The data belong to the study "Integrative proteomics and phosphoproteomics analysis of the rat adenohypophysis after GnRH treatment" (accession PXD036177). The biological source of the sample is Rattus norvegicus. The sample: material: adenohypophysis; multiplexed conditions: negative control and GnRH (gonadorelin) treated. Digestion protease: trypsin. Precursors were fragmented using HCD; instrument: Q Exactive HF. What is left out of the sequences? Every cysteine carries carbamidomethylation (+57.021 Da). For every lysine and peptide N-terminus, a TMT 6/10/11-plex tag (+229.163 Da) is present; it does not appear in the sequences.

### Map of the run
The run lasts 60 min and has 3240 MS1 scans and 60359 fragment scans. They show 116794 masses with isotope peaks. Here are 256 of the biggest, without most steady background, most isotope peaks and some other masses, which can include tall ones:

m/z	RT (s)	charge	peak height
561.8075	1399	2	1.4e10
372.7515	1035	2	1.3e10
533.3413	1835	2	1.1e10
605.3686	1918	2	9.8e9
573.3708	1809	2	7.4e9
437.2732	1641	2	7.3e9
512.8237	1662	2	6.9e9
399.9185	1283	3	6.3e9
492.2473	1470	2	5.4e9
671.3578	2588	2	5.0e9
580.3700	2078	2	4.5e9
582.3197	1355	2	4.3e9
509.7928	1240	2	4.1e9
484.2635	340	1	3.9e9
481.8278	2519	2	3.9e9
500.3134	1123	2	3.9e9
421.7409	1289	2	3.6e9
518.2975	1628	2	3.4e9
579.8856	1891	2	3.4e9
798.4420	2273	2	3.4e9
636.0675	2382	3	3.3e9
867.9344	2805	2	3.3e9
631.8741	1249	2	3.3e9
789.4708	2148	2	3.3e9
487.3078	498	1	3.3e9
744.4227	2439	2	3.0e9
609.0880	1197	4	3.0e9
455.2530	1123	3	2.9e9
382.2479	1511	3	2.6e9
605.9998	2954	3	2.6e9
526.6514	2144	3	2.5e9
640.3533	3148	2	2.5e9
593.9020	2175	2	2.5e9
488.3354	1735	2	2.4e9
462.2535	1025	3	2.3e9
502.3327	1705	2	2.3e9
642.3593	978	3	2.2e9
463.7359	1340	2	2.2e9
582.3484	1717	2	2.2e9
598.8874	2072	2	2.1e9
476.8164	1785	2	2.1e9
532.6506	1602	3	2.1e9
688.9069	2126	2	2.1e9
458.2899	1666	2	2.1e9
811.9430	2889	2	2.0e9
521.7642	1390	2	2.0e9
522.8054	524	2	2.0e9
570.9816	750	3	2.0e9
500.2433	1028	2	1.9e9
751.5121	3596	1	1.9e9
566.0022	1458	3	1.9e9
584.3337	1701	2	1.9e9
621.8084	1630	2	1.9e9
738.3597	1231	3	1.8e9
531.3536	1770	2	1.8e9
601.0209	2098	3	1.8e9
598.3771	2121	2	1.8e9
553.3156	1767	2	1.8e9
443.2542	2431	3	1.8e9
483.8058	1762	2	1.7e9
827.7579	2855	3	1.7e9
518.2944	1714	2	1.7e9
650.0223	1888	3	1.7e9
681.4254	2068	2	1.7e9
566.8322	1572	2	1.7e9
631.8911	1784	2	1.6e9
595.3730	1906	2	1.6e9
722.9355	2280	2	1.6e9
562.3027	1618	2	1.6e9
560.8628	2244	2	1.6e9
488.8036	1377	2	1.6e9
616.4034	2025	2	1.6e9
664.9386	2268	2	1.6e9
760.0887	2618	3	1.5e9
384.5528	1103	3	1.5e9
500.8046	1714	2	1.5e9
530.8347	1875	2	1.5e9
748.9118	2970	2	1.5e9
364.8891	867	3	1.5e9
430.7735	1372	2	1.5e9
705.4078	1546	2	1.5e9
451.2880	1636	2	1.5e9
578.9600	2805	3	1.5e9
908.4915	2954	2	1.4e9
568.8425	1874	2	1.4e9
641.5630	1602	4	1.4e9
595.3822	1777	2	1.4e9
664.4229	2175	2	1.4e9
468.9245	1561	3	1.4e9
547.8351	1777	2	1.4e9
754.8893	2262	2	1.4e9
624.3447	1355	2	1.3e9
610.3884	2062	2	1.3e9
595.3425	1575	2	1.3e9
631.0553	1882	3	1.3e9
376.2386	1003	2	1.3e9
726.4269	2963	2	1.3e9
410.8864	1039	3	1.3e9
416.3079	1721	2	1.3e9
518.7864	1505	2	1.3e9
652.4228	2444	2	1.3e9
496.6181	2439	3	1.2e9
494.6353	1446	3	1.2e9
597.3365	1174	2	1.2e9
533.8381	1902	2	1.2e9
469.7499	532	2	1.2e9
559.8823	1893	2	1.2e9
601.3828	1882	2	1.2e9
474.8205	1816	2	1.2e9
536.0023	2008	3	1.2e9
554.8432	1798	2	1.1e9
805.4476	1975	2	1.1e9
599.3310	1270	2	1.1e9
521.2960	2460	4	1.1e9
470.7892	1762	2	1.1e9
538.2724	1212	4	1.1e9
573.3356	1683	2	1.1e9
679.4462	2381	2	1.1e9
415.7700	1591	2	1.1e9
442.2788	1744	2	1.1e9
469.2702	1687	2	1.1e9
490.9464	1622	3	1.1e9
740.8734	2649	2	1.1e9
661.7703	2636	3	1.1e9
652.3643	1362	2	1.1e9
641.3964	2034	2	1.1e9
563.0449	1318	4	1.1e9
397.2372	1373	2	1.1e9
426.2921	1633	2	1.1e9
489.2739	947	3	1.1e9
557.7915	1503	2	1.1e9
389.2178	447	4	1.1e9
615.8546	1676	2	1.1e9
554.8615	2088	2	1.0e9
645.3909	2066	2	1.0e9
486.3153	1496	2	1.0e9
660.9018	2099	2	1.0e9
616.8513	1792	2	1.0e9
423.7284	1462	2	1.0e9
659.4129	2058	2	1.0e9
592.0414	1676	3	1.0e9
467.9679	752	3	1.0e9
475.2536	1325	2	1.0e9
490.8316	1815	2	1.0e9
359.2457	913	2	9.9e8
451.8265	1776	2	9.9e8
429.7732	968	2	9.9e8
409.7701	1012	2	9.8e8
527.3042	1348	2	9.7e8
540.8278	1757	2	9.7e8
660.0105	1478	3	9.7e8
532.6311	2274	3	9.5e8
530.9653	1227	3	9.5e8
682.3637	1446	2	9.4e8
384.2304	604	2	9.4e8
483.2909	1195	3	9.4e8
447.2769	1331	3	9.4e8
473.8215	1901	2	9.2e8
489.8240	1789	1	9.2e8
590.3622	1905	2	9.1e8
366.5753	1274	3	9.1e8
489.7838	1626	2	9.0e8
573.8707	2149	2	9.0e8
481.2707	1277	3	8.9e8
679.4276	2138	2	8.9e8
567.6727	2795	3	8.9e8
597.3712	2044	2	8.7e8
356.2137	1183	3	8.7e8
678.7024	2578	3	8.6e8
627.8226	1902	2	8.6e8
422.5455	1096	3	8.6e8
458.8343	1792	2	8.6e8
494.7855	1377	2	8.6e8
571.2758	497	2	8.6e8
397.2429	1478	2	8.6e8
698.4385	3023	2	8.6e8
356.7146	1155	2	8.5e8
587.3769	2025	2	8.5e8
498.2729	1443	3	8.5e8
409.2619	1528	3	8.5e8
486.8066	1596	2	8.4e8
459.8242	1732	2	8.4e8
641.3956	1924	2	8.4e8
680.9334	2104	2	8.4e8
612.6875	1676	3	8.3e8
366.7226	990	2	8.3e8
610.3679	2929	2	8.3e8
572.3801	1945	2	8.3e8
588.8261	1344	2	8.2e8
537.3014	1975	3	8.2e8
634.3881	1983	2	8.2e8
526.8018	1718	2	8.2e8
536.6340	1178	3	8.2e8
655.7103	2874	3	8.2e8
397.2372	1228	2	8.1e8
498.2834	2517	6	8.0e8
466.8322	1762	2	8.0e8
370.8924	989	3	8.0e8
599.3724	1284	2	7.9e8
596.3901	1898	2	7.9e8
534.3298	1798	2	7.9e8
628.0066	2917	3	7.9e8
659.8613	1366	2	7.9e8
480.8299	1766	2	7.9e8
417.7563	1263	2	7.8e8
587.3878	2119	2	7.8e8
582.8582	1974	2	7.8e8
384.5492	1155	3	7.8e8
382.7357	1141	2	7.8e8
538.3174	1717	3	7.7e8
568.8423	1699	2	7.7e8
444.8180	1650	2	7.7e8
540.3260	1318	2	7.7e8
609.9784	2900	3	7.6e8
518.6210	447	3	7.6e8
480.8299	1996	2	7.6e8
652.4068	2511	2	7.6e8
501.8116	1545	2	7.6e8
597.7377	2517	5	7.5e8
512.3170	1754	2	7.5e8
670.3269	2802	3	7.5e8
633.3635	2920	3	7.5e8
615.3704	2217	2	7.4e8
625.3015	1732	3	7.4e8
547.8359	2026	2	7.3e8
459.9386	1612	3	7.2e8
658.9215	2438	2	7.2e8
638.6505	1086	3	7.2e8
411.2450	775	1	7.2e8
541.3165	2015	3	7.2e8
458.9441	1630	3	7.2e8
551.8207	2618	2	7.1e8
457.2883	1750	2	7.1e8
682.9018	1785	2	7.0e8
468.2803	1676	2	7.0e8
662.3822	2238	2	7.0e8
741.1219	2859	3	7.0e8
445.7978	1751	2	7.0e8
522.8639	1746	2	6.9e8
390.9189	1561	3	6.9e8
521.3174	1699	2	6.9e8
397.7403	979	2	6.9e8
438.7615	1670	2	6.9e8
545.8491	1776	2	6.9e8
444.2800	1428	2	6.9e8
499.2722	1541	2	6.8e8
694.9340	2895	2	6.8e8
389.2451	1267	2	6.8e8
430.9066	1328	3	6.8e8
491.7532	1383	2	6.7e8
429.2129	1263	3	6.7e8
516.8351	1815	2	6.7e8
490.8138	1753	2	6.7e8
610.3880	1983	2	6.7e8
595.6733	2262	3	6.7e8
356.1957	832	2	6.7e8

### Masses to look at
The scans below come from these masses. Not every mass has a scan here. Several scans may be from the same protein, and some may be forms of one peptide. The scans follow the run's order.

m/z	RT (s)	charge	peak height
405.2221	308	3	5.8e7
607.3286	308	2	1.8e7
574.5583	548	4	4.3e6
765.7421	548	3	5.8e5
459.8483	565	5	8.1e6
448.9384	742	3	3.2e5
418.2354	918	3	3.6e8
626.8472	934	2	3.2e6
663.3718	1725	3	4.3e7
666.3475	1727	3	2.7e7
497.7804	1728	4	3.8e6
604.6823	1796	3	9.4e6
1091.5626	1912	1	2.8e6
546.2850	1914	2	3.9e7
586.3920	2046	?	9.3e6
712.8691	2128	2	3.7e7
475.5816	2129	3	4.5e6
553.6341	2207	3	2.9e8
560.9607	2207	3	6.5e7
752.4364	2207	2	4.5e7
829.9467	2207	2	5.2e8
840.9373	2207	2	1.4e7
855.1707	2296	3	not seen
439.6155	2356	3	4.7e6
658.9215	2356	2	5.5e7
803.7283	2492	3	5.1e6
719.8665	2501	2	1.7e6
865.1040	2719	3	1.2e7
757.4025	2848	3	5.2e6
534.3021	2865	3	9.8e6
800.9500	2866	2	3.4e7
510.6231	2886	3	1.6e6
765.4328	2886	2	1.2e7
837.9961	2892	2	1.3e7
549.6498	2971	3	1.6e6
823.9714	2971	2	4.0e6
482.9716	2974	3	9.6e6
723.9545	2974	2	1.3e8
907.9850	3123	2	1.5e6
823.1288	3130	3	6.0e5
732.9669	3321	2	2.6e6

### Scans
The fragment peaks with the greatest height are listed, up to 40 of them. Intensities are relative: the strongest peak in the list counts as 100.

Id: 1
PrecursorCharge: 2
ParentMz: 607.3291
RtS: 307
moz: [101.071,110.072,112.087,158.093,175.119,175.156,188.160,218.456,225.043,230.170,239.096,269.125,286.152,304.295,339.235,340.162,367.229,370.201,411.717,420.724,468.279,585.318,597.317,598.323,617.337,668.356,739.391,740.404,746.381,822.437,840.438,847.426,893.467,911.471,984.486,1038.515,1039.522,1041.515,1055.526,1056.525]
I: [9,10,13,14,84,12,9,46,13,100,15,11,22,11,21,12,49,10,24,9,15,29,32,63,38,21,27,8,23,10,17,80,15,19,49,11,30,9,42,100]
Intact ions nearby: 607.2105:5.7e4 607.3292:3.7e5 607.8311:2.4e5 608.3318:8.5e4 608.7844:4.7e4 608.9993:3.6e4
Hits:
  HTEAATAQR (99%)
Protein: Heterogeneous nuclear ribonucleoprotein D0 (Hnrnpd, Q9JJ54)
Marked peaks: 101.071 imm(Q) | 110.072 imm(H) | 112.087 imm(R-NH3) | 158.093 y_1-NH3 | 175.119 y_1 | 230.170 whole tag | 286.152 y_2-NH3 | 339.235 a_1 | 367.229 b_1 | 370.201 b_5 2+ | 411.717 b_6-H2O 2+ | 420.724 b_6 2+ | 468.279 b_2 | 597.317 b_3 | 598.323 parent-H2O 2+ | 617.337 y_6 | 668.356 b_4 | 739.391 b_5 | 746.381 y_7 | 822.437 b_6-H2O | 840.438 b_6 | 847.426 y_8 | 893.467 b_7-H2O | 911.471 b_7 | 1039.522 b_8

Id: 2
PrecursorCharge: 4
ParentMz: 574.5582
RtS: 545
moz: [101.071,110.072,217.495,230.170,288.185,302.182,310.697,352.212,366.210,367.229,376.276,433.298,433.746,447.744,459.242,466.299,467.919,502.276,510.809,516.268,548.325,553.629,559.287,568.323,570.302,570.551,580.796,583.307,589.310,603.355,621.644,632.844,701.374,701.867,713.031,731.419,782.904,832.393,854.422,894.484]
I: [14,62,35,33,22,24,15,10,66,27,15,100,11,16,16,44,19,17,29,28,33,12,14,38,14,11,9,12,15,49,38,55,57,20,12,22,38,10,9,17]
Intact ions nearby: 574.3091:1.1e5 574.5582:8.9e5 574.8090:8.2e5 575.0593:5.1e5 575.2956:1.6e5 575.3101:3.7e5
Hits:
  HVHQYHEDKDN[Deamidated]GK (99%)
Protein: Endoplasmic reticulum lectin (Erlec1, A6JQD3)
Marked peaks: 101.071 imm(Q) | 110.072 imm(H) | 230.170 whole tag | 302.182 b_3 2+ | 366.210 b_4 2+ | 367.229 b_1 | 376.276 y_1 | 433.298 y_2 | 447.744 b_5 2+ | 466.299 b_2 | 467.919 y_8 3+ | 510.809 y_5 2+ | 516.268 b_6 2+ | 548.325 y_3 | 568.323 y_6 2+ | 570.302 parent-NH3 4+ | 570.551 parent-NH3 4+ M+1 | 580.796 b_7 2+ | 583.307 b_10 3+ | 603.355 b_3 | 621.644 b_11 3+ | 632.844 y_7 2+ | 701.374 y_8 2+ | 731.419 b_4 | 782.904 y_9 2+ | 894.484 b_5

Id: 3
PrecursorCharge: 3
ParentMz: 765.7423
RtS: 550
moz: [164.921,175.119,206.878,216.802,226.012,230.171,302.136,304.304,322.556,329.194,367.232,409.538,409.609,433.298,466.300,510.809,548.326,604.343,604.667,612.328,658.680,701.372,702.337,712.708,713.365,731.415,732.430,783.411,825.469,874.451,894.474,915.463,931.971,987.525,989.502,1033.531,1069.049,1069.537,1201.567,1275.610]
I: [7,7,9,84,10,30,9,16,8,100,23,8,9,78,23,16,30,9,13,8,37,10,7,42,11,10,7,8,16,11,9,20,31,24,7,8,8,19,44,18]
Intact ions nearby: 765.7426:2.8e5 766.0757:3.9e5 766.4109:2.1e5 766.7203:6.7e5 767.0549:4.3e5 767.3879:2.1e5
Same neutral mass as scan 2, in a different charge state and at about the same time. Recurring here: that scan's b_1, b_2, b_4, b_5, y_2, y_3, y_5 2+ and y_8 2+.
Hits:
  HVHQYHEDKDN[Deamidated]GK (99%)
Protein: Endoplasmic reticulum lectin (Erlec1, A6JQD3)
Marked peaks: 230.171 whole tag | 367.232 b_1 | 433.298 y_2 | 466.300 b_2 | 510.809 y_5 2+ | 548.326 y_3 | 701.372 y_8 2+ | 731.415 b_4 | 874.451 b_10 2+ | 894.474 b_5 | 915.463 y_11 2+ | 931.971 b_11 2+ | 1275.610 b_8

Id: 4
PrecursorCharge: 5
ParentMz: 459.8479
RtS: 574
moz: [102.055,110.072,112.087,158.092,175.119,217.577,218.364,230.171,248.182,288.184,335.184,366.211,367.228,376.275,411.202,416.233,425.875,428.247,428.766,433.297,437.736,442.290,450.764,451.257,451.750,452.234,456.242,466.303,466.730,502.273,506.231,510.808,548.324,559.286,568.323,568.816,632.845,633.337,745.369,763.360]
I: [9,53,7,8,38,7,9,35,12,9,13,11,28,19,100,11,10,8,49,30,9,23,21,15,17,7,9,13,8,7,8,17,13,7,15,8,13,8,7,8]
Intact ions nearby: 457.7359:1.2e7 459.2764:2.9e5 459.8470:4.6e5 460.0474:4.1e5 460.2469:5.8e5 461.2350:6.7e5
Same neutral mass as scan 2, at another charge and at about the same time. Shared peaks include scan 2's b_2, b_4 2+, y_1, y_2, y_3, y_5 2+, y_6 2+ and y_7 2+.
Hits:
  HVHQYHEDKDN[Deamidated]GK (99%)
Protein: Endoplasmic reticulum lectin (Erlec1, A6JQD3)
Marked peaks: 102.055 imm(E) | 110.072 imm(H) | 230.171 whole tag | 366.211 b_4 2+ | 367.228 b_1 | 376.275 y_1 | 425.875 b_8 3+ | 433.297 y_2 | 456.242 parent-H2O 5+ | 466.303 b_2 | 510.808 y_5 2+ | 548.324 y_3 | 568.323 y_6 2+ | 632.845 y_7 2+

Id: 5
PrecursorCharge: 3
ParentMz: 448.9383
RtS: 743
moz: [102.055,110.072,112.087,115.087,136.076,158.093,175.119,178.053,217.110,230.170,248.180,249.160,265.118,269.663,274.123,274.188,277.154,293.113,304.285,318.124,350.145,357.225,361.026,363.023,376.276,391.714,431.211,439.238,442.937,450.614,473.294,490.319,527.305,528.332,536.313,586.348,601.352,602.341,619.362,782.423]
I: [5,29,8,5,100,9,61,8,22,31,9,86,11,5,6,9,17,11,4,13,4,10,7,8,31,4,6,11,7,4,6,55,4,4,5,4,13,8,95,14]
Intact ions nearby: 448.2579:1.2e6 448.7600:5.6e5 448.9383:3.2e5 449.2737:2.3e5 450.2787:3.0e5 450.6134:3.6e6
Hits: no reliable match

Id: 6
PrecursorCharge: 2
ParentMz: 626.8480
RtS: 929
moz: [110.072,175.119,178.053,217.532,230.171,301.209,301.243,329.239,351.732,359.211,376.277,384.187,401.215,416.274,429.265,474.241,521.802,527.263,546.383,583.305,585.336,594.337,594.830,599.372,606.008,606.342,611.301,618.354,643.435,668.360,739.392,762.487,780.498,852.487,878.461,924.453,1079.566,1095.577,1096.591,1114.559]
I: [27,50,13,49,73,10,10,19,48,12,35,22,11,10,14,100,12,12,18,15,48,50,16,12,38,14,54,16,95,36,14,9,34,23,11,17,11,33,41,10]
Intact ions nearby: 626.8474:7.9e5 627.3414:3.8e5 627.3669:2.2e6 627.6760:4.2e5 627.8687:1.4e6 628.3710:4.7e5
Hits:
  VSHDALPER (99%)
Protein: Alpha-mannosidase (Man2a2, A0A0G2JWG1)
Marked peaks: 110.072 imm(H) | 175.119 y_1 | 230.171 whole tag | 301.243 a_1 | 329.239 b_1 | 384.187 y_3-NH3 | 401.215 y_3 | 416.274 b_2 | 585.336 y_5 | 668.360 b_4 | 739.392 b_5 | 852.487 b_6 | 924.453 y_8
Looks chimeric with: EDHPGIK (2+), giving 376.277 y_1 | 474.241 b_2 | 546.383 y_3 | 611.301 b_3 | 643.435 y_4 | 780.498 y_5 | 878.461 b_6

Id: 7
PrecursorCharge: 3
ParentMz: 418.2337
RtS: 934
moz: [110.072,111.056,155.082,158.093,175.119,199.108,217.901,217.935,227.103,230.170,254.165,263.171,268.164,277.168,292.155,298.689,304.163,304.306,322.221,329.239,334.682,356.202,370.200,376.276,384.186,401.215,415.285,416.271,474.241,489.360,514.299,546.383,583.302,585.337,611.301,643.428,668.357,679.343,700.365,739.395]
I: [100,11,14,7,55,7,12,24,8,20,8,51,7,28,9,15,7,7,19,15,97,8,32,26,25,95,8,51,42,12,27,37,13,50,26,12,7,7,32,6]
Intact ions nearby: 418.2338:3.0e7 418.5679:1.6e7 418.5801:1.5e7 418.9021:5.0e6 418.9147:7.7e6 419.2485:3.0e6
The same neutral mass as scan 6, at another charge and at about the same time. The peaks in common include that scan's b_1, b_2, b_4, b_5, y_1, y_3 and y_5.
Hits:
  VSHDALPER (99%)
Protein: Alpha-mannosidase (Man2a2, A0A0G2JWG1)
Marked peaks: 110.072 imm(H) | 158.093 y_1-NH3 | 175.119 y_1 | 199.108 int. PE-CO | 227.103 int. PE | 230.170 whole tag | 268.164 b_3-H2O 2+ | 277.168 b_3 2+ | 304.163 y_2 | 329.239 b_1 | 334.682 b_4 2+ | 370.200 b_5 2+ | 384.186 y_3-NH3 | 401.215 y_3 | 416.271 b_2 | 514.299 y_4 | 585.337 y_5 | 668.357 b_4 | 700.365 y_6 | 739.395 b_5

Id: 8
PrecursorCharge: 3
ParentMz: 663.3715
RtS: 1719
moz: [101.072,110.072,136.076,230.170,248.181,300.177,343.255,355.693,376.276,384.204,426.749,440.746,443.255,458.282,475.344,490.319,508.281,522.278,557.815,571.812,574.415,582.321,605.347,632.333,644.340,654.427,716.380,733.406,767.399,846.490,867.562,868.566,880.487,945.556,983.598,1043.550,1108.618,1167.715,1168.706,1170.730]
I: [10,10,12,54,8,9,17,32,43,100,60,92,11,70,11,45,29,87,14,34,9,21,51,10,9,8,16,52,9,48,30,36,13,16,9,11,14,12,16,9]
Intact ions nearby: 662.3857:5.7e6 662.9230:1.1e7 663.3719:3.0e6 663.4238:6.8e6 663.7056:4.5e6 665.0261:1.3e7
Hits:
  TNHQGIYVLQDNK (99%)
Protein: Trafficking protein particle complex subunit 6B (Trappc6b, D3ZES2)
Marked peaks: 101.072 imm(Q) | 110.072 imm(H) | 136.076 imm(Y) | 230.170 whole tag | 355.693 b_4 2+ | 376.276 y_1 | 384.204 b_5 2+ | 440.746 b_6 2+ | 490.319 y_2 | 522.278 b_7 2+ | 571.812 b_8 2+ | 582.321 b_3 | 605.347 y_3 | 716.380 y_4-NH3 | 733.406 y_4 | 767.399 b_5 | 846.490 y_5 | 880.487 b_6 | 945.556 y_6 | 1043.550 b_7 | 1108.618 y_7

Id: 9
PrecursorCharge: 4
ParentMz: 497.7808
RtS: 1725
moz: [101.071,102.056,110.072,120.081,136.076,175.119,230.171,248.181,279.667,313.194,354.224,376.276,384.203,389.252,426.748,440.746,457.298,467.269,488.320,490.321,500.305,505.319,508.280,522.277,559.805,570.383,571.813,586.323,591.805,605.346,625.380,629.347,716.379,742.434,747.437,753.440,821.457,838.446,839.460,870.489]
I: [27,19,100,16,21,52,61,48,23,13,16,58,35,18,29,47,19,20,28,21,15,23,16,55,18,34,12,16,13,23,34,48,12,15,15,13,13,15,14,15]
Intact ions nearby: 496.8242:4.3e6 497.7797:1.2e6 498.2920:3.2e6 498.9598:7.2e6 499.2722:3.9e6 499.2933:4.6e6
Same neutral mass as scan 8, at another charge and at about the same time. Recurring here: scan 8's b_5 2+, b_6 2+, b_7 2+, b_8 2+, y_1, y_2 and y_3.
Hits:
  TNHQGIYVLQDNK (99%)
Protein: Trafficking protein particle complex subunit 6B (Trappc6b, D3ZES2)
Marked peaks: 101.071 imm(Q) | 110.072 imm(H) | 136.076 imm(Y) | 230.171 whole tag | 376.276 y_1 | 384.203 b_5 2+ | 440.746 b_6 2+ | 490.321 y_2 | 522.277 b_7 2+ | 571.813 b_8 2+ | 605.346 y_3 | 716.379 y_4-NH3

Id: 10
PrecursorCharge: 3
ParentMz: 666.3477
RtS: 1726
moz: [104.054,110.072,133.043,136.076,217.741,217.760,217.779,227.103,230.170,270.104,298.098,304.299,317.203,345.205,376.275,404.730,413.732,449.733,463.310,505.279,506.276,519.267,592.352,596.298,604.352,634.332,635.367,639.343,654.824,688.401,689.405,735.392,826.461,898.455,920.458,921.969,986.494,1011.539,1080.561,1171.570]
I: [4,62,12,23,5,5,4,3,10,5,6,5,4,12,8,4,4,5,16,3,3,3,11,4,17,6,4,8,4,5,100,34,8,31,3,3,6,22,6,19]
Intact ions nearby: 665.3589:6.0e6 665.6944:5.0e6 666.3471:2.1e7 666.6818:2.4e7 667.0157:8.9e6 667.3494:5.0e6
Hits:
  SSTVMYICHPESK (99%)
Protein: Endoplasmic reticulum lectin (Erlec1, A6JQD3)
Marked peaks: 104.054 imm(M) | 110.072 imm(H) | 133.043 imm(C(cam)) | 136.076 imm(Y) | 227.103 int. PE | 230.170 whole tag | 270.104 int. CH-CO | 298.098 int. CH | 317.203 b_1 | 345.205 y_4 2+ | 376.275 y_1 | 404.730 y_5-H2O 2+ | 413.732 y_5 2+ | 463.310 y_2 | 505.279 b_3 | 592.352 y_3 | 604.352 b_4 | 654.824 b_9 2+ | 689.405 y_4 | 735.392 b_5 | 826.461 y_5 | 898.455 b_6 | 986.494 y_6 | 1011.539 b_7 | 1171.570 b_8

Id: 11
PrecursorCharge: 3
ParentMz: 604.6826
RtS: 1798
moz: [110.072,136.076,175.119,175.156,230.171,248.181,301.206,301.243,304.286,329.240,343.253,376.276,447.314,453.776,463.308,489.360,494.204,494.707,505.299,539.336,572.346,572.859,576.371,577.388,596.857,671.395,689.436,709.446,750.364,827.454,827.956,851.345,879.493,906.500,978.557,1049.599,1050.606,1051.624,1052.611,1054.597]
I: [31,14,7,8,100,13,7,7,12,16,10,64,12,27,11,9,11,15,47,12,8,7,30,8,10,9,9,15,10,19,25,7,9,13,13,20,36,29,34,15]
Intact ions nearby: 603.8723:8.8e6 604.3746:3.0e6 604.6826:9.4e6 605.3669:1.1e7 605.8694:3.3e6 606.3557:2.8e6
Hits:
  KGFDCGLEAK (90%)
Protein: Alpha-mannosidase (Man2a2, A0A0G2JWG1)
Marked peaks: 230.171 whole tag | 376.276 y_1 | 447.314 y_2 | 453.776 b_4 2+ | 689.436 y_4 | 906.500 y_6

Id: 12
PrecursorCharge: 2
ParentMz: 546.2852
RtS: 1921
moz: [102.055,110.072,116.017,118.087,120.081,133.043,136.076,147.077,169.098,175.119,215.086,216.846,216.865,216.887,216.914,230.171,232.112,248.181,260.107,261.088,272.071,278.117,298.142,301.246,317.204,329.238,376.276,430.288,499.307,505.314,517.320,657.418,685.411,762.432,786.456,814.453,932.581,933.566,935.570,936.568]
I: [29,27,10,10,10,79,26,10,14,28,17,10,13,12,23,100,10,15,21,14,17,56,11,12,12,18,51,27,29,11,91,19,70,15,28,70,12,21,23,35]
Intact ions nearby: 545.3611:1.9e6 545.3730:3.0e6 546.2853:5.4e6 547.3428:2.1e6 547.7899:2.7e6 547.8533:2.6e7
Hits:
  SLSPAECV (99%)
Protein: Ig lambda-2 chain C region (P20767)
Marked peaks: 102.055 imm(E) | 118.087 y_1 | 133.043 imm(C(cam)) | 230.171 whole tag | 260.107 y_2-H2O | 278.117 y_2 | 298.142 int. PAE | 317.204 b_1 | 430.288 b_2 | 499.307 b_3-H2O | 517.320 b_3 | 657.418 a_5 | 685.411 b_5 | 786.456 a_6 | 814.453 b_6

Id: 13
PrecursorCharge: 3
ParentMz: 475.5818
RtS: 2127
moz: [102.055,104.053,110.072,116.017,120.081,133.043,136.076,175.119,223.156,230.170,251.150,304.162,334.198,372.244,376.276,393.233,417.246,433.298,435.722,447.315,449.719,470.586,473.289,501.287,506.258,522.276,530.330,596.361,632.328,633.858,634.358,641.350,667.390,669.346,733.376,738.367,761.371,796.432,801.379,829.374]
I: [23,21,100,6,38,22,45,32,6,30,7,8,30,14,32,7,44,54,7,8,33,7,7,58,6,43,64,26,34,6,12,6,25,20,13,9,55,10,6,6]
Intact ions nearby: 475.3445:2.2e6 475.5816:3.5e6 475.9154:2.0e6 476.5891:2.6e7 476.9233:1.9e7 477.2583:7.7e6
Hits:
  YEFCYGK (99%)
Protein: Endoplasmic reticulum lectin (Erlec1, A6JQD3)
Marked peaks: 102.055 imm(E) | 120.081 imm(F) | 133.043 imm(C(cam)) | 136.076 imm(Y) | 230.170 whole tag | 376.276 y_1 | 393.233 b_1 | 433.298 y_2 | 522.276 b_2 | 596.361 y_3 | 641.350 a_3 | 669.346 b_3 | 801.379 a_4 | 829.374 b_4

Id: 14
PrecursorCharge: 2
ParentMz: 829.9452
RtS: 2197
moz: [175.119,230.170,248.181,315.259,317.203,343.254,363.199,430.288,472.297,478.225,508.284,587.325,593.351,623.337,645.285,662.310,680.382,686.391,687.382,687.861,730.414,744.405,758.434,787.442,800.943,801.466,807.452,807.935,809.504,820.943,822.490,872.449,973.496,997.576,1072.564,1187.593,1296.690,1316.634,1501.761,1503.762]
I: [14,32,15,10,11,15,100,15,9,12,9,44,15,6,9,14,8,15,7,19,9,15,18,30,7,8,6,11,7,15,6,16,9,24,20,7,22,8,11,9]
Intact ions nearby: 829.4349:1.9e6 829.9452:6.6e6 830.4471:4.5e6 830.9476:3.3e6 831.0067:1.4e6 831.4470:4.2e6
Hits:
  IEDVTPIPSDSTR (99%)
Protein: Small ribosomal subunit protein uS11 (Rps14, P13471)
Marked peaks: 175.119 y_1 | 230.170 whole tag | 315.259 a_1 | 343.254 b_1 | 363.199 y_3 | 472.297 b_2 | 478.225 y_4 | 587.325 b_3 | 645.285 y_6-NH3 | 662.310 y_6 | 686.391 b_4 | 787.442 b_5 | 820.943 parent-H2O 2+ | 872.449 y_8 | 973.496 y_9 | 997.576 b_7 | 1072.564 y_10 | 1187.593 y_11 | 1296.690 b_10 | 1316.634 y_12

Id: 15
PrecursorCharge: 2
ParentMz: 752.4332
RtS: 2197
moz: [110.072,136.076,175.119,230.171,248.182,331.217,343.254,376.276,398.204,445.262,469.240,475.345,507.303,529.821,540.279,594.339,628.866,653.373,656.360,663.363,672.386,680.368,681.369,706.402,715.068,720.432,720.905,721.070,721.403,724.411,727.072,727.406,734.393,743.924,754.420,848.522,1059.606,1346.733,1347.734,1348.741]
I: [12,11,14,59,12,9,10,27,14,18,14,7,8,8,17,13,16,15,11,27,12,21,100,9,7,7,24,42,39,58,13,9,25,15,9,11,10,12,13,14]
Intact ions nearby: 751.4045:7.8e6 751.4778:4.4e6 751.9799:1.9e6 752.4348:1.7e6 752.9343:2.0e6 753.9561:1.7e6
Hits:
  TNPNPFEVK (90%)
Protein: Similar to 2610033H07Rik protein (Predicted), isoform CRA_b (Nop14, A6IK19)
Marked peaks: 230.171 whole tag | 331.217 b_1 | 376.276 y_1 | 445.262 b_2 | 475.345 y_2 | 656.360 b_4 | 743.924 parent-NH3 2+ | 848.522 y_5 | 1059.606 y_7

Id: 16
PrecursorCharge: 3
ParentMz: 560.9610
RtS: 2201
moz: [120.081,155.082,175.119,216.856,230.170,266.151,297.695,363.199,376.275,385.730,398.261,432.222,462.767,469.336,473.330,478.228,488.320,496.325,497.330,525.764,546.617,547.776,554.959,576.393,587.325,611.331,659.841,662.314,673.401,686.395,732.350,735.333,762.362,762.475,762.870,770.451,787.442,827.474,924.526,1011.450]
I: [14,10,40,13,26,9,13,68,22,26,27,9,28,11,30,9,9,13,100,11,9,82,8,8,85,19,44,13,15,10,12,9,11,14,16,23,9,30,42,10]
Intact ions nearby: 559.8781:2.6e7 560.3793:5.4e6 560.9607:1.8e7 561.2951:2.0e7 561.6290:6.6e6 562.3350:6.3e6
Hits: unassigned

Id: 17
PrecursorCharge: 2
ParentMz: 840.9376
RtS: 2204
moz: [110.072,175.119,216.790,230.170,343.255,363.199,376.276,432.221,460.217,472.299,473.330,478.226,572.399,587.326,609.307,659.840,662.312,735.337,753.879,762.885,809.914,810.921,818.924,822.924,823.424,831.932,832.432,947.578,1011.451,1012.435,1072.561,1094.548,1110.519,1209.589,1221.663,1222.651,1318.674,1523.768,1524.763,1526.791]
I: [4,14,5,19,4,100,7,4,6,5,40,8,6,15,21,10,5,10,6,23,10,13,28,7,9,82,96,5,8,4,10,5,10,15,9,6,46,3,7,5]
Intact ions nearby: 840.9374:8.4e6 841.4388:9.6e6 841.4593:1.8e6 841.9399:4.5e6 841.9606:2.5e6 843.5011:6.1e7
Relative to scan 14, this peptide measures about 21.98 Da heavier. The peaks in common include that scan's b_1, b_2, y_1, y_3, y_4, y_6 and y_10. Shifted by that mass: scan 14's b_3 to 609.307, b_10 to 1318.674.
Hits:
  IEDVTPIPSDSTR with a sodium ion in place of a proton (+21.982 Da); the site is not settled (90%)
Protein: Small ribosomal subunit protein uS11 (Rps14, P13471)
Marked peaks: 175.119 y_1 | 230.170 whole tag | 343.255 b_1 | 363.199 y_3 | 460.217 y_4-H2O | 472.299 b_2 | 478.226 y_4 | 609.307 b_3 | 662.312 y_6 | 831.932 parent-H2O 2+ | 832.432 parent-H2O 2+ M+1 | 1072.561 y_10 | 1318.674 b_10

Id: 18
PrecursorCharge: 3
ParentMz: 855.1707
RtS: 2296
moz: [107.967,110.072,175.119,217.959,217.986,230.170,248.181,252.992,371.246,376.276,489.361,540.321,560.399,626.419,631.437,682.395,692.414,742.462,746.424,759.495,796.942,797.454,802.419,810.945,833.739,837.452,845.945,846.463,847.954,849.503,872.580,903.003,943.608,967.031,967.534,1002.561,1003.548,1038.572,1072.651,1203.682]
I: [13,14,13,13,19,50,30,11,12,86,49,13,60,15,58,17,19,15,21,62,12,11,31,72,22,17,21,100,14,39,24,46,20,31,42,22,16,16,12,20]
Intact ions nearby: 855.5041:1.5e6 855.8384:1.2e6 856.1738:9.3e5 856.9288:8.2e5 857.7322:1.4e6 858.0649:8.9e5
Hits:
  AIRPHQFLGNQEAIQAAIK (99%)
Protein: Phosphoglycerate mutase (Bpgm, Q7TP58)
Marked peaks: 110.072 imm(H) | 230.170 whole tag | 376.276 y_1 | 489.361 y_2 | 540.321 b_7 2+ | 560.399 y_3 | 631.437 y_4 | 682.395 b_10 2+ | 742.462 y_5-NH3 | 746.424 b_11 2+ | 759.495 y_5 | 810.945 b_12 2+ | 837.452 b_13-H2O 2+ | 846.463 b_13 2+ | 849.503 parent-NH3 3+ | 872.580 y_6 | 903.003 b_14 2+ | 943.608 y_7 | 967.031 b_15 2+ | 967.534 b_15 2+ M+1 | 1002.561 b_16 2+ | 1072.651 y_8

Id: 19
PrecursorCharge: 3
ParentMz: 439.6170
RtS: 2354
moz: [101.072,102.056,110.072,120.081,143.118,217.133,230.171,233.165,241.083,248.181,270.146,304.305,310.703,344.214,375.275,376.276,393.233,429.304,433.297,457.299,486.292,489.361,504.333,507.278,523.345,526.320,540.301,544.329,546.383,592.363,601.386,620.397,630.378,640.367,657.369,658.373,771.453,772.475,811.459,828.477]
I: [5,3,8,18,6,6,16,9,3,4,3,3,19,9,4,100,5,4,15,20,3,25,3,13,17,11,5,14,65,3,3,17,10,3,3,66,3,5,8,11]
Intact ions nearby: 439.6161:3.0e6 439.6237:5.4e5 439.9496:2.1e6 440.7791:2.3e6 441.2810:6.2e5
Hits:
  GGLSNLGIK (99%)
Protein: Trafficking protein particle complex subunit 6B (Trappc6b, D3ZES2)
Marked peaks: 230.171 whole tag | 344.214 b_2 | 376.276 y_1 | 429.304 a_3 | 457.299 b_3 | 489.361 y_2 | 526.320 b_4-H2O | 544.329 b_4 | 546.383 y_3 | 630.378 a_5 | 640.367 b_5-H2O | 658.373 b_5 | 771.453 b_6 | 811.459 b_7-NH3 | 828.477 b_7

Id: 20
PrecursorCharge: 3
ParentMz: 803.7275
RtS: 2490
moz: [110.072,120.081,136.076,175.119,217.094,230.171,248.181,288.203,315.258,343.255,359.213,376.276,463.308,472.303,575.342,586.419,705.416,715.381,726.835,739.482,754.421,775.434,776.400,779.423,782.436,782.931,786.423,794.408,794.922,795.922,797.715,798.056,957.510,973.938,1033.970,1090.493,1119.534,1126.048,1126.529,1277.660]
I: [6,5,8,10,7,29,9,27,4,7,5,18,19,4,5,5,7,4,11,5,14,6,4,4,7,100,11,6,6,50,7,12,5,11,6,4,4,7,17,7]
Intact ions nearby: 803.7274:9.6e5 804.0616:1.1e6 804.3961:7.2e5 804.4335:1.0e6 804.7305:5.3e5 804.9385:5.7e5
Hits: unidentified

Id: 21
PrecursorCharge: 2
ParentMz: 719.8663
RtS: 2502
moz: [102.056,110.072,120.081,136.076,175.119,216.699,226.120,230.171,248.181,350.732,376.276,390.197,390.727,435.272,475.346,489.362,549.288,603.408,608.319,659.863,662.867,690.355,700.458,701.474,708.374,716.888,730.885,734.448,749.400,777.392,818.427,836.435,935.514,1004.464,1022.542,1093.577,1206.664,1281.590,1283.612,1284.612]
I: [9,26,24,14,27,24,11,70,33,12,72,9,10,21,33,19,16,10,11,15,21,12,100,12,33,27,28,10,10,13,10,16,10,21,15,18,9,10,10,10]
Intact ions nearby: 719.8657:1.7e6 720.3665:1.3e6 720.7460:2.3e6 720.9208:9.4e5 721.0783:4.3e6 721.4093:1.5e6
Hits:
  CLGEAEDFIR (90%)
Protein: Interferon-induced protein with tetratricopeptide repeats 2 (Ifit2, F7EKC1)
Marked peaks: 102.056 imm(E) | 120.081 imm(F) | 175.119 y_1 | 230.171 whole tag | 390.197 b_1 | 435.272 y_3 | 1004.464 b_7

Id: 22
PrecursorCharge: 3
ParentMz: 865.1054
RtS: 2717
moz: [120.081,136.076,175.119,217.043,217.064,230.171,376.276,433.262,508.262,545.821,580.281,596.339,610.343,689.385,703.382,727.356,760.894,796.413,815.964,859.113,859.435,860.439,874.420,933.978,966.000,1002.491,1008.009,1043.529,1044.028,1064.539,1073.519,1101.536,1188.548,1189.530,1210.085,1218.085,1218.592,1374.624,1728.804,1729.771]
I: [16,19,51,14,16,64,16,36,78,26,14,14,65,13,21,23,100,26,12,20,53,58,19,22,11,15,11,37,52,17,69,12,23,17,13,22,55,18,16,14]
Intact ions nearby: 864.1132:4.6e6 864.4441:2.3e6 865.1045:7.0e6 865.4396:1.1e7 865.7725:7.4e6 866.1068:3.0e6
Hits:
  YDKPQEWDAQFFNYQR (99%)
Protein: Alpha-mannosidase (Man2a2, A0A0G2JWG1)
Marked peaks: 120.081 imm(F) | 136.076 imm(Y) | 175.119 y_1 | 230.171 whole tag | 433.262 b_3 2+ | 508.262 b_2 | 545.821 b_5 2+ | 580.281 y_4 | 610.343 b_6 2+ | 703.382 b_7 2+ | 727.356 y_5 | 760.894 b_8 2+ | 796.413 b_9 2+ | 859.113 parent-H2O 3+ | 859.435 parent-NH3 3+ | 860.439 b_10 2+ | 874.420 y_6 | 933.978 b_11 2+ | 1002.491 y_7 | 1043.529 y_14 2+ | 1044.028 y_14 2+ M+1 | 1064.539 b_13 2+ | 1073.519 y_8 | 1188.548 y_9 | 1210.085 b_15 2+ | 1374.624 y_10 | 1728.804 y_13

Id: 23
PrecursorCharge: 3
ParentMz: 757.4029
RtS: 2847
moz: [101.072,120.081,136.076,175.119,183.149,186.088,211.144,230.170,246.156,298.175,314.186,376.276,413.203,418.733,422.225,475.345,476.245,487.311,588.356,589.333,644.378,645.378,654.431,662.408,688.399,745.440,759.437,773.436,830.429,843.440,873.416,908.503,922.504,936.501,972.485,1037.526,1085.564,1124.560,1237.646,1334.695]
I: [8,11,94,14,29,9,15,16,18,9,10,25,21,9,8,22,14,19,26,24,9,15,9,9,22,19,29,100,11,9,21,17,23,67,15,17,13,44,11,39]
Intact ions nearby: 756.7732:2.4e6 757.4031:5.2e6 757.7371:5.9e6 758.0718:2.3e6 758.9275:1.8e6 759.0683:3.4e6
Hits:
  SGLTGQYPLSDYAVLTEAR (99%)
Protein: Alpha-mannosidase (Man2a2, A0A0G2JWG1)
Marked peaks: 101.072 imm(Q) | 136.076 imm(Y) | 175.119 y_1 | 183.149 int. PL-CO | 186.088 int. GQ | 211.144 int. PL | 230.170 whole tag | 246.156 y_2 | 298.175 int. PLS | 413.203 int. PLSD | 476.245 y_4 | 487.311 b_3 | 588.356 b_4 | 589.333 y_5 | 645.378 b_5 | 688.399 y_6 | 745.440 a_6 | 759.437 y_7 | 773.436 b_6 | 908.503 a_7 | 922.504 y_8 | 936.501 b_7 | 1037.526 y_9 | 1124.560 y_10 | 1237.646 y_11 | 1334.695 y_12

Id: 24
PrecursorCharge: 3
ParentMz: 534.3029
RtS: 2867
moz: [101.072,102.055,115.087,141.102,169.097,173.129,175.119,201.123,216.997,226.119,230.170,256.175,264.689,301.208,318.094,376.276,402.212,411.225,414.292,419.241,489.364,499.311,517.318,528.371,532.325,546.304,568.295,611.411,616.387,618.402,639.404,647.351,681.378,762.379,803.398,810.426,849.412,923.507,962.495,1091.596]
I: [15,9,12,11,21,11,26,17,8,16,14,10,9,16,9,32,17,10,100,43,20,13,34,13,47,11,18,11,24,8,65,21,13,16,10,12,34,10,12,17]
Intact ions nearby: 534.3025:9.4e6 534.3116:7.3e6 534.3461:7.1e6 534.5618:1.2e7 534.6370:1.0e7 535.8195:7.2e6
Hits:
  ALPQLSDDIPFR (99%)
Protein: Endoplasmic reticulum lectin (Erlec1, A6JQD3)
Marked peaks: 101.072 imm(Q) | 173.129 int. LS-CO | 175.119 y_1 | 201.123 int. LS | 226.119 int. PQ | 230.170 whole tag | 301.208 b_1 | 318.094 int. SDD | 402.212 y_3-NH3 | 414.292 b_2 | 419.241 y_3 | 532.325 y_4 | 611.411 a_4 | 639.404 b_4 | 647.351 y_5 | 762.379 y_6 | 849.412 y_7 | 962.495 y_8
Looks chimeric with: ISSVQSIVPALEIANAHR (4+), giving 517.318 b_3 | 568.295 y_5 | 616.387 b_4 | 681.378 y_6 | 810.426 y_7 | 923.507 y_8 | 1091.596 y_10

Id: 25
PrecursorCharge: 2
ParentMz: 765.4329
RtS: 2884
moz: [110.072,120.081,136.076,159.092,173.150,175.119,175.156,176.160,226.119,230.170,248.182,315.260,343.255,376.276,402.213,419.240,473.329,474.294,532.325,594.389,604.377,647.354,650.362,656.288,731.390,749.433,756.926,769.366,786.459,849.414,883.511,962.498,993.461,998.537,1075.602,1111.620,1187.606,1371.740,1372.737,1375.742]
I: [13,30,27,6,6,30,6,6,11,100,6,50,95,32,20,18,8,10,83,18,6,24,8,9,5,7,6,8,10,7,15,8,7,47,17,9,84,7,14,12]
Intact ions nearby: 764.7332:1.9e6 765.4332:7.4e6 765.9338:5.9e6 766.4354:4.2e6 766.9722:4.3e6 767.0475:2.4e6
Compared with scan 24, the neutral mass is about 71.04 Da lighter. Recurring here: that scan's y_1, y_3, y_4, y_5, y_7 and y_8. Moved by the same mass: scan 24's b_2 to 343.255 (b_1 here).
Hits:
  LPQLSDDIPFR (99%)
Protein: Endoplasmic reticulum lectin (Erlec1, A6JQD3)
Marked peaks: 120.081 imm(F) | 175.119 y_1 | 226.119 int. PQ | 230.170 whole tag | 315.260 a_1 | 343.255 b_1 | 402.213 y_3-NH3 | 419.240 y_3 | 532.325 y_4 | 647.354 y_5 | 656.288 int. PQLSDD | 849.414 y_7 | 883.511 b_6 | 962.498 y_8 | 998.537 b_7 | 1111.620 b_8 | 1187.606 y_10

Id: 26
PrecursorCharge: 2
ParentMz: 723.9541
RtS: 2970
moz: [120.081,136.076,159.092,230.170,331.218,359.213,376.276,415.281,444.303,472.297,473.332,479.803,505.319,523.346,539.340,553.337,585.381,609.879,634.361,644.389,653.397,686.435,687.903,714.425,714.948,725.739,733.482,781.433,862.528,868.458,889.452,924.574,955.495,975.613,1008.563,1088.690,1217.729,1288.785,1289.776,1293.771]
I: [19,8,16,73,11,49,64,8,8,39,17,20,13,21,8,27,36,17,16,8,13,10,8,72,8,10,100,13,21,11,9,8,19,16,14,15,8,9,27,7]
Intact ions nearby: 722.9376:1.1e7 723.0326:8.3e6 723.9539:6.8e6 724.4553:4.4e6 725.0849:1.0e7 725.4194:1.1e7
Hits:
  ELLEPLFK (99%)
Protein: Endoplasmic reticulum lectin (Erlec1, A6JQD3)
Marked peaks: 120.081 imm(F) | 230.170 whole tag | 331.218 a_1 | 359.213 b_1 | 376.276 y_1 | 444.303 a_2 | 472.297 b_2 | 523.346 y_2 | 585.381 b_3 | 714.425 b_4 | 714.948 parent-H2O 2+ | 733.482 y_4 | 862.528 y_5 | 975.613 y_6 | 1088.690 y_7

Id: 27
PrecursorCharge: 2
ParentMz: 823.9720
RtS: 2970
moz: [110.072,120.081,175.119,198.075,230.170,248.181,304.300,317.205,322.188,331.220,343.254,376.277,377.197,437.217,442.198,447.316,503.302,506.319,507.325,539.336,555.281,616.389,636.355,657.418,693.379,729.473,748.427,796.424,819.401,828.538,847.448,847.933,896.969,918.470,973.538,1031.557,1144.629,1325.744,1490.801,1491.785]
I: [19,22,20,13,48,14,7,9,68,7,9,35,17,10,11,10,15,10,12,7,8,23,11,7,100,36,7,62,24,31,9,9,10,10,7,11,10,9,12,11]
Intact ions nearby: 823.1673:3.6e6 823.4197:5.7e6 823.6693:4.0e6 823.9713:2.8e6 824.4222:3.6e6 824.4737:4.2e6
Hits:
  SSVLLVPLGDDFR (99%)
Protein: Alpha-mannosidase (Man2a2, A0A0G2JWG1)
Marked peaks: 120.081 imm(F) | 175.119 y_1 | 230.170 whole tag | 317.205 b_1 | 322.188 y_2 | 437.217 y_3 | 503.302 b_3 | 616.389 b_4 | 729.473 b_5 | 819.401 y_7 | 828.538 b_6 | 918.470 y_8 | 1031.557 y_9 | 1144.629 y_10 | 1325.744 b_11

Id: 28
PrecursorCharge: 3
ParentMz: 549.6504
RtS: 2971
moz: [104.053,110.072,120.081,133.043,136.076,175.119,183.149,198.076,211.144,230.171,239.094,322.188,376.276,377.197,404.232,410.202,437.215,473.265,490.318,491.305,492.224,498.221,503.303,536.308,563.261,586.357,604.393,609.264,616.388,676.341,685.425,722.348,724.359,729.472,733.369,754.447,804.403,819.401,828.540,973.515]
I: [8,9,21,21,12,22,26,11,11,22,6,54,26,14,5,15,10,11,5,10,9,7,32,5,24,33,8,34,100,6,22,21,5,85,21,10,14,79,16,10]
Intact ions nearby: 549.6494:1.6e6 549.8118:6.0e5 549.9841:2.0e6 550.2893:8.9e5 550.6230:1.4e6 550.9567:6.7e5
Same neutral mass as scan 27, in a different charge state and at about the same time. Recurring here: that scan's b_3, b_4, b_5, b_6, y_1, y_2, y_3 and y_7.
Hits:
  SSVLLVPLGDDFR (99%)
Protein: Alpha-mannosidase (Man2a2, A0A0G2JWG1)
Marked peaks: 120.081 imm(F) | 175.119 y_1 | 183.149 int. PL-CO | 211.144 int. PL | 230.171 whole tag | 322.188 y_2 | 404.232 b_2 | 410.202 y_7 2+ | 437.215 y_3 | 498.221 int. PLGDD | 503.303 b_3 | 609.264 y_5 | 616.388 b_4 | 722.348 y_6 | 729.472 b_5 | 819.401 y_7 | 828.540 b_6

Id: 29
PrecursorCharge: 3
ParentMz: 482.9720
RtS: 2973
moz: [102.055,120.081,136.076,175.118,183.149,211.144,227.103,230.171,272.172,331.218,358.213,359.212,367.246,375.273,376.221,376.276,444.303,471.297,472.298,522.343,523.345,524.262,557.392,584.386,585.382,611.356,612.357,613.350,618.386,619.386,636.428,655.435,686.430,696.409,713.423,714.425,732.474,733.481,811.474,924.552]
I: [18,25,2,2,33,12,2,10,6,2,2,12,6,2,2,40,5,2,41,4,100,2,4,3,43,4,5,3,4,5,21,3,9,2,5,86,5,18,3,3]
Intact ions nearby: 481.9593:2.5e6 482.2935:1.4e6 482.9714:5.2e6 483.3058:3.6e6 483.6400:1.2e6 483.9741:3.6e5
The same neutral mass as scan 26, in a different charge state and at about the same time. Recurring here: scan 26's b_1, b_2, b_3, b_4, y_1, y_2 and y_4.
Hits:
  ELLEPLFK (99%)
Protein: Endoplasmic reticulum lectin (Erlec1, A6JQD3)
Marked peaks: 102.055 imm(E) | 120.081 imm(F) | 183.149 int. PL-CO | 211.144 int. PL | 227.103 int. EP | 230.171 whole tag | 331.218 a_1 | 358.213 int. PLF | 359.212 b_1 | 367.246 y_4 2+ | 376.276 y_1 | 444.303 a_2 | 472.298 b_2 | 523.345 y_2 | 557.392 a_3 | 585.382 b_3 | 636.428 y_3 | 686.430 a_4 | 696.409 b_4-H2O | 714.425 b_4 | 733.481 y_4 | 811.474 b_5

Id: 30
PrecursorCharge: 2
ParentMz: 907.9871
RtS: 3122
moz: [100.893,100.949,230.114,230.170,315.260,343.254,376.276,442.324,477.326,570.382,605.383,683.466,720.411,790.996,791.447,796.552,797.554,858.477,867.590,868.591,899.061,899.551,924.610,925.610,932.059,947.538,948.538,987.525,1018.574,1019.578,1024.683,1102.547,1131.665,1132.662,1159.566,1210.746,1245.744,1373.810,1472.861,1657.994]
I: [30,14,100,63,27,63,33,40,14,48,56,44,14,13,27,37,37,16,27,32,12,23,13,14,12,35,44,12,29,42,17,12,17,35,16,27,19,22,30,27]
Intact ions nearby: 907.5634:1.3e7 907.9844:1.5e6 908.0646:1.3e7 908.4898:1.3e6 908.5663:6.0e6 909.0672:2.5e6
Hits:
  ILDTADEN[Deamidated]GLLSLPN (70%)
Protein: Endoplasmic reticulum lectin (Erlec1, A6JQD3), if the peptide is right
Marked peaks: 230.114 y_2 | 230.170 whole tag | 315.260 a_1 | 343.254 b_1 | 858.477 b_6 | 987.525 b_7 | 1102.547 b_8 | 1159.566 b_9

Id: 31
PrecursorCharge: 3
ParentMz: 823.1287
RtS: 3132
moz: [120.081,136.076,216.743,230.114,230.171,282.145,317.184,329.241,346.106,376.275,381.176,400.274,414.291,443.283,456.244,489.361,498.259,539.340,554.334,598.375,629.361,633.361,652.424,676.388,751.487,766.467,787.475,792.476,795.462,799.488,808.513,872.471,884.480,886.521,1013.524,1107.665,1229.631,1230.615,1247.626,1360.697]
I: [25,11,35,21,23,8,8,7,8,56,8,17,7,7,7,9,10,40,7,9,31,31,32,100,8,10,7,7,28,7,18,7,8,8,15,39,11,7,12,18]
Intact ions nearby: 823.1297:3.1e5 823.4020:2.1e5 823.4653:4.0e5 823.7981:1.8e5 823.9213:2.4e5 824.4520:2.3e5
Hits:
  VNWPGTEFSLPTTGVLYK (99%)
Protein: Endoplasmic reticulum lectin (Erlec1, A6JQD3)
Marked peaks: 120.081 imm(F) | 136.076 imm(Y) | 230.171 whole tag | 329.241 b_1 | 376.275 y_1 | 443.283 b_2 | 456.244 int. PTTGV | 539.340 y_2 | 554.334 y_8 2+ | 629.361 b_3 | 652.424 y_3 | 751.487 y_4 | 808.513 y_5 | 884.480 b_6 | 1013.524 b_7 | 1107.665 y_8 | 1247.626 b_9

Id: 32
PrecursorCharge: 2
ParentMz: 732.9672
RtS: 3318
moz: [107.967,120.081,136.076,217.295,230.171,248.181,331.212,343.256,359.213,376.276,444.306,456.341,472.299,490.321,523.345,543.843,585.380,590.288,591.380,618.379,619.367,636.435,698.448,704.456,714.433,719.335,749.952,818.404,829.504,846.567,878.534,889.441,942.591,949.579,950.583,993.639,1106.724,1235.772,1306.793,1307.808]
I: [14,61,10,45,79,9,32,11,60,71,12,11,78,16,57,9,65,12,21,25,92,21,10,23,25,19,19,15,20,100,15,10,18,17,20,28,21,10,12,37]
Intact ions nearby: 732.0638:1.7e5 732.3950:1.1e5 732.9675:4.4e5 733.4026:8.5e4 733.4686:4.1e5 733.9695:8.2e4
Hits:
  ELFPLLFK (99%)
Protein: Leucine-rich repeat-containing protein 14 (Lrrc14, Q569B5)
Marked peaks: 120.081 imm(F) | 230.171 whole tag | 359.213 b_1 | 376.276 y_1 | 444.306 a_2 | 472.299 b_2 | 523.345 y_2 | 591.380 a_3 | 619.367 b_3 | 636.435 y_3 | 829.504 b_5 | 846.567 y_5 | 942.591 b_6 | 993.639 y_6 | 1106.724 y_7
Looks chimeric with: FALGIFAINEAVESGDVGR (3+), giving 331.212 y_3 | 590.288 y_6 | 618.379 b_4 | 719.335 y_7 | 818.404 y_8 | 878.534 b_6 | 889.441 y_9 | 949.579 b_7

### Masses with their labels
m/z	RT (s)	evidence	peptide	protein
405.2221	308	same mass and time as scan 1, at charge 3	HTEAATAQR	Hnrnpd
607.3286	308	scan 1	HTEAATAQR	Hnrnpd
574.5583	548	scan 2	HVHQYHEDKDN[Deamidated]GK	Erlec1
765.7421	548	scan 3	HVHQYHEDKDN[Deamidated]GK	Erlec1
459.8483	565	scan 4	HVHQYHEDKDN[Deamidated]GK	Erlec1
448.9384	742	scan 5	unknown	-
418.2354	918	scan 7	VSHDALPER	Man2a2
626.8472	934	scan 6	VSHDALPER	Man2a2
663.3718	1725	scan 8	TNHQGIYVLQDNK	Trappc6b
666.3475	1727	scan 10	SSTVMYICHPESK	Erlec1
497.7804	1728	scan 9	TNHQGIYVLQDNK	Trappc6b
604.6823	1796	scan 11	KGFDCGLEAK	Man2a2
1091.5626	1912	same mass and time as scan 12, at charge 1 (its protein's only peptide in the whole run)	SLSPAECV	Ig lambda-2 chain C region (P20767) (rests on one peptide)
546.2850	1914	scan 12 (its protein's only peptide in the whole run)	SLSPAECV	Ig lambda-2 chain C region (P20767) (rests on one peptide)
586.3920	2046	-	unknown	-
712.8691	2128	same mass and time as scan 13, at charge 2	YEFCYGK	Erlec1
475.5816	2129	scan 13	YEFCYGK	Erlec1
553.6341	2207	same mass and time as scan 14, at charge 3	IEDVTPIPSDSTR	Rps14
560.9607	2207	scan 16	unknown	-
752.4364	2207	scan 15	TNPNPFEVK	Nop14
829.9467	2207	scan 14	IEDVTPIPSDSTR	Rps14
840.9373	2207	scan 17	IEDVTPIPSDSTR with a sodium ion in place of a proton (+21.982 Da); the site is not settled	Rps14
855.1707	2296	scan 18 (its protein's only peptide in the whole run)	AIRPHQFLGNQEAIQAAIK	Bpgm (rests on one peptide)
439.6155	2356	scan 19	GGLSNLGIK	Trappc6b
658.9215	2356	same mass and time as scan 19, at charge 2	GGLSNLGIK	Trappc6b
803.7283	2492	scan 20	unknown	-
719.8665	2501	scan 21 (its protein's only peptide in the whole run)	CLGEAEDFIR	Ifit2 (rests on one peptide)
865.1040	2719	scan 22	YDKPQEWDAQFFNYQR	Man2a2
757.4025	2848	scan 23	SGLTGQYPLSDYAVLTEAR	Man2a2
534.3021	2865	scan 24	ALPQLSDDIPFR	Erlec1
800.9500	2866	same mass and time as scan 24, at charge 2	ALPQLSDDIPFR	Erlec1
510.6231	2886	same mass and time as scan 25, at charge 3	LPQLSDDIPFR	Erlec1
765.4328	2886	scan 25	LPQLSDDIPFR	Erlec1
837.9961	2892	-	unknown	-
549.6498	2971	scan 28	SSVLLVPLGDDFR	Man2a2
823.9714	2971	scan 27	SSVLLVPLGDDFR	Man2a2
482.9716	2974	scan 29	ELLEPLFK	Erlec1
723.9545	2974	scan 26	ELLEPLFK	Erlec1
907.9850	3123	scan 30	ILDTADEN[Deamidated]GLLSLPN (uncertain)	Erlec1, if the peptide is right
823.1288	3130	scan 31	VNWPGTEFSLPTTGVLYK	Erlec1
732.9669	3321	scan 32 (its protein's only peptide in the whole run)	ELFPLLFK	Lrrc14 (rests on one peptide)

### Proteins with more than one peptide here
- Scans 2, 3, 4, 10, 13, 24, 25, 26, 29 and 31: 7 peptides of Endoplasmic reticulum lectin (Erlec1, A6JQD3). These scans cover residues 33-62, 102-109, 207-219 and 353-372 of its 482 residues. Scan 30 may belong here too.
- Scans 6, 7, 11, 22, 23, 27 and 28: 5 peptides of Alpha-mannosidase (Man2a2, A0A0G2JWG1). These scans cover residues 416-444, 542-560, 630-638 and 1104-1113 of its 1175 residues.
- Scans 8, 9 and 19: 2 peptides of Trafficking protein particle complex subunit 6B (Trappc6b, D3ZES2). These scans cover residues 86-98 and 128-136 of its 158 residues.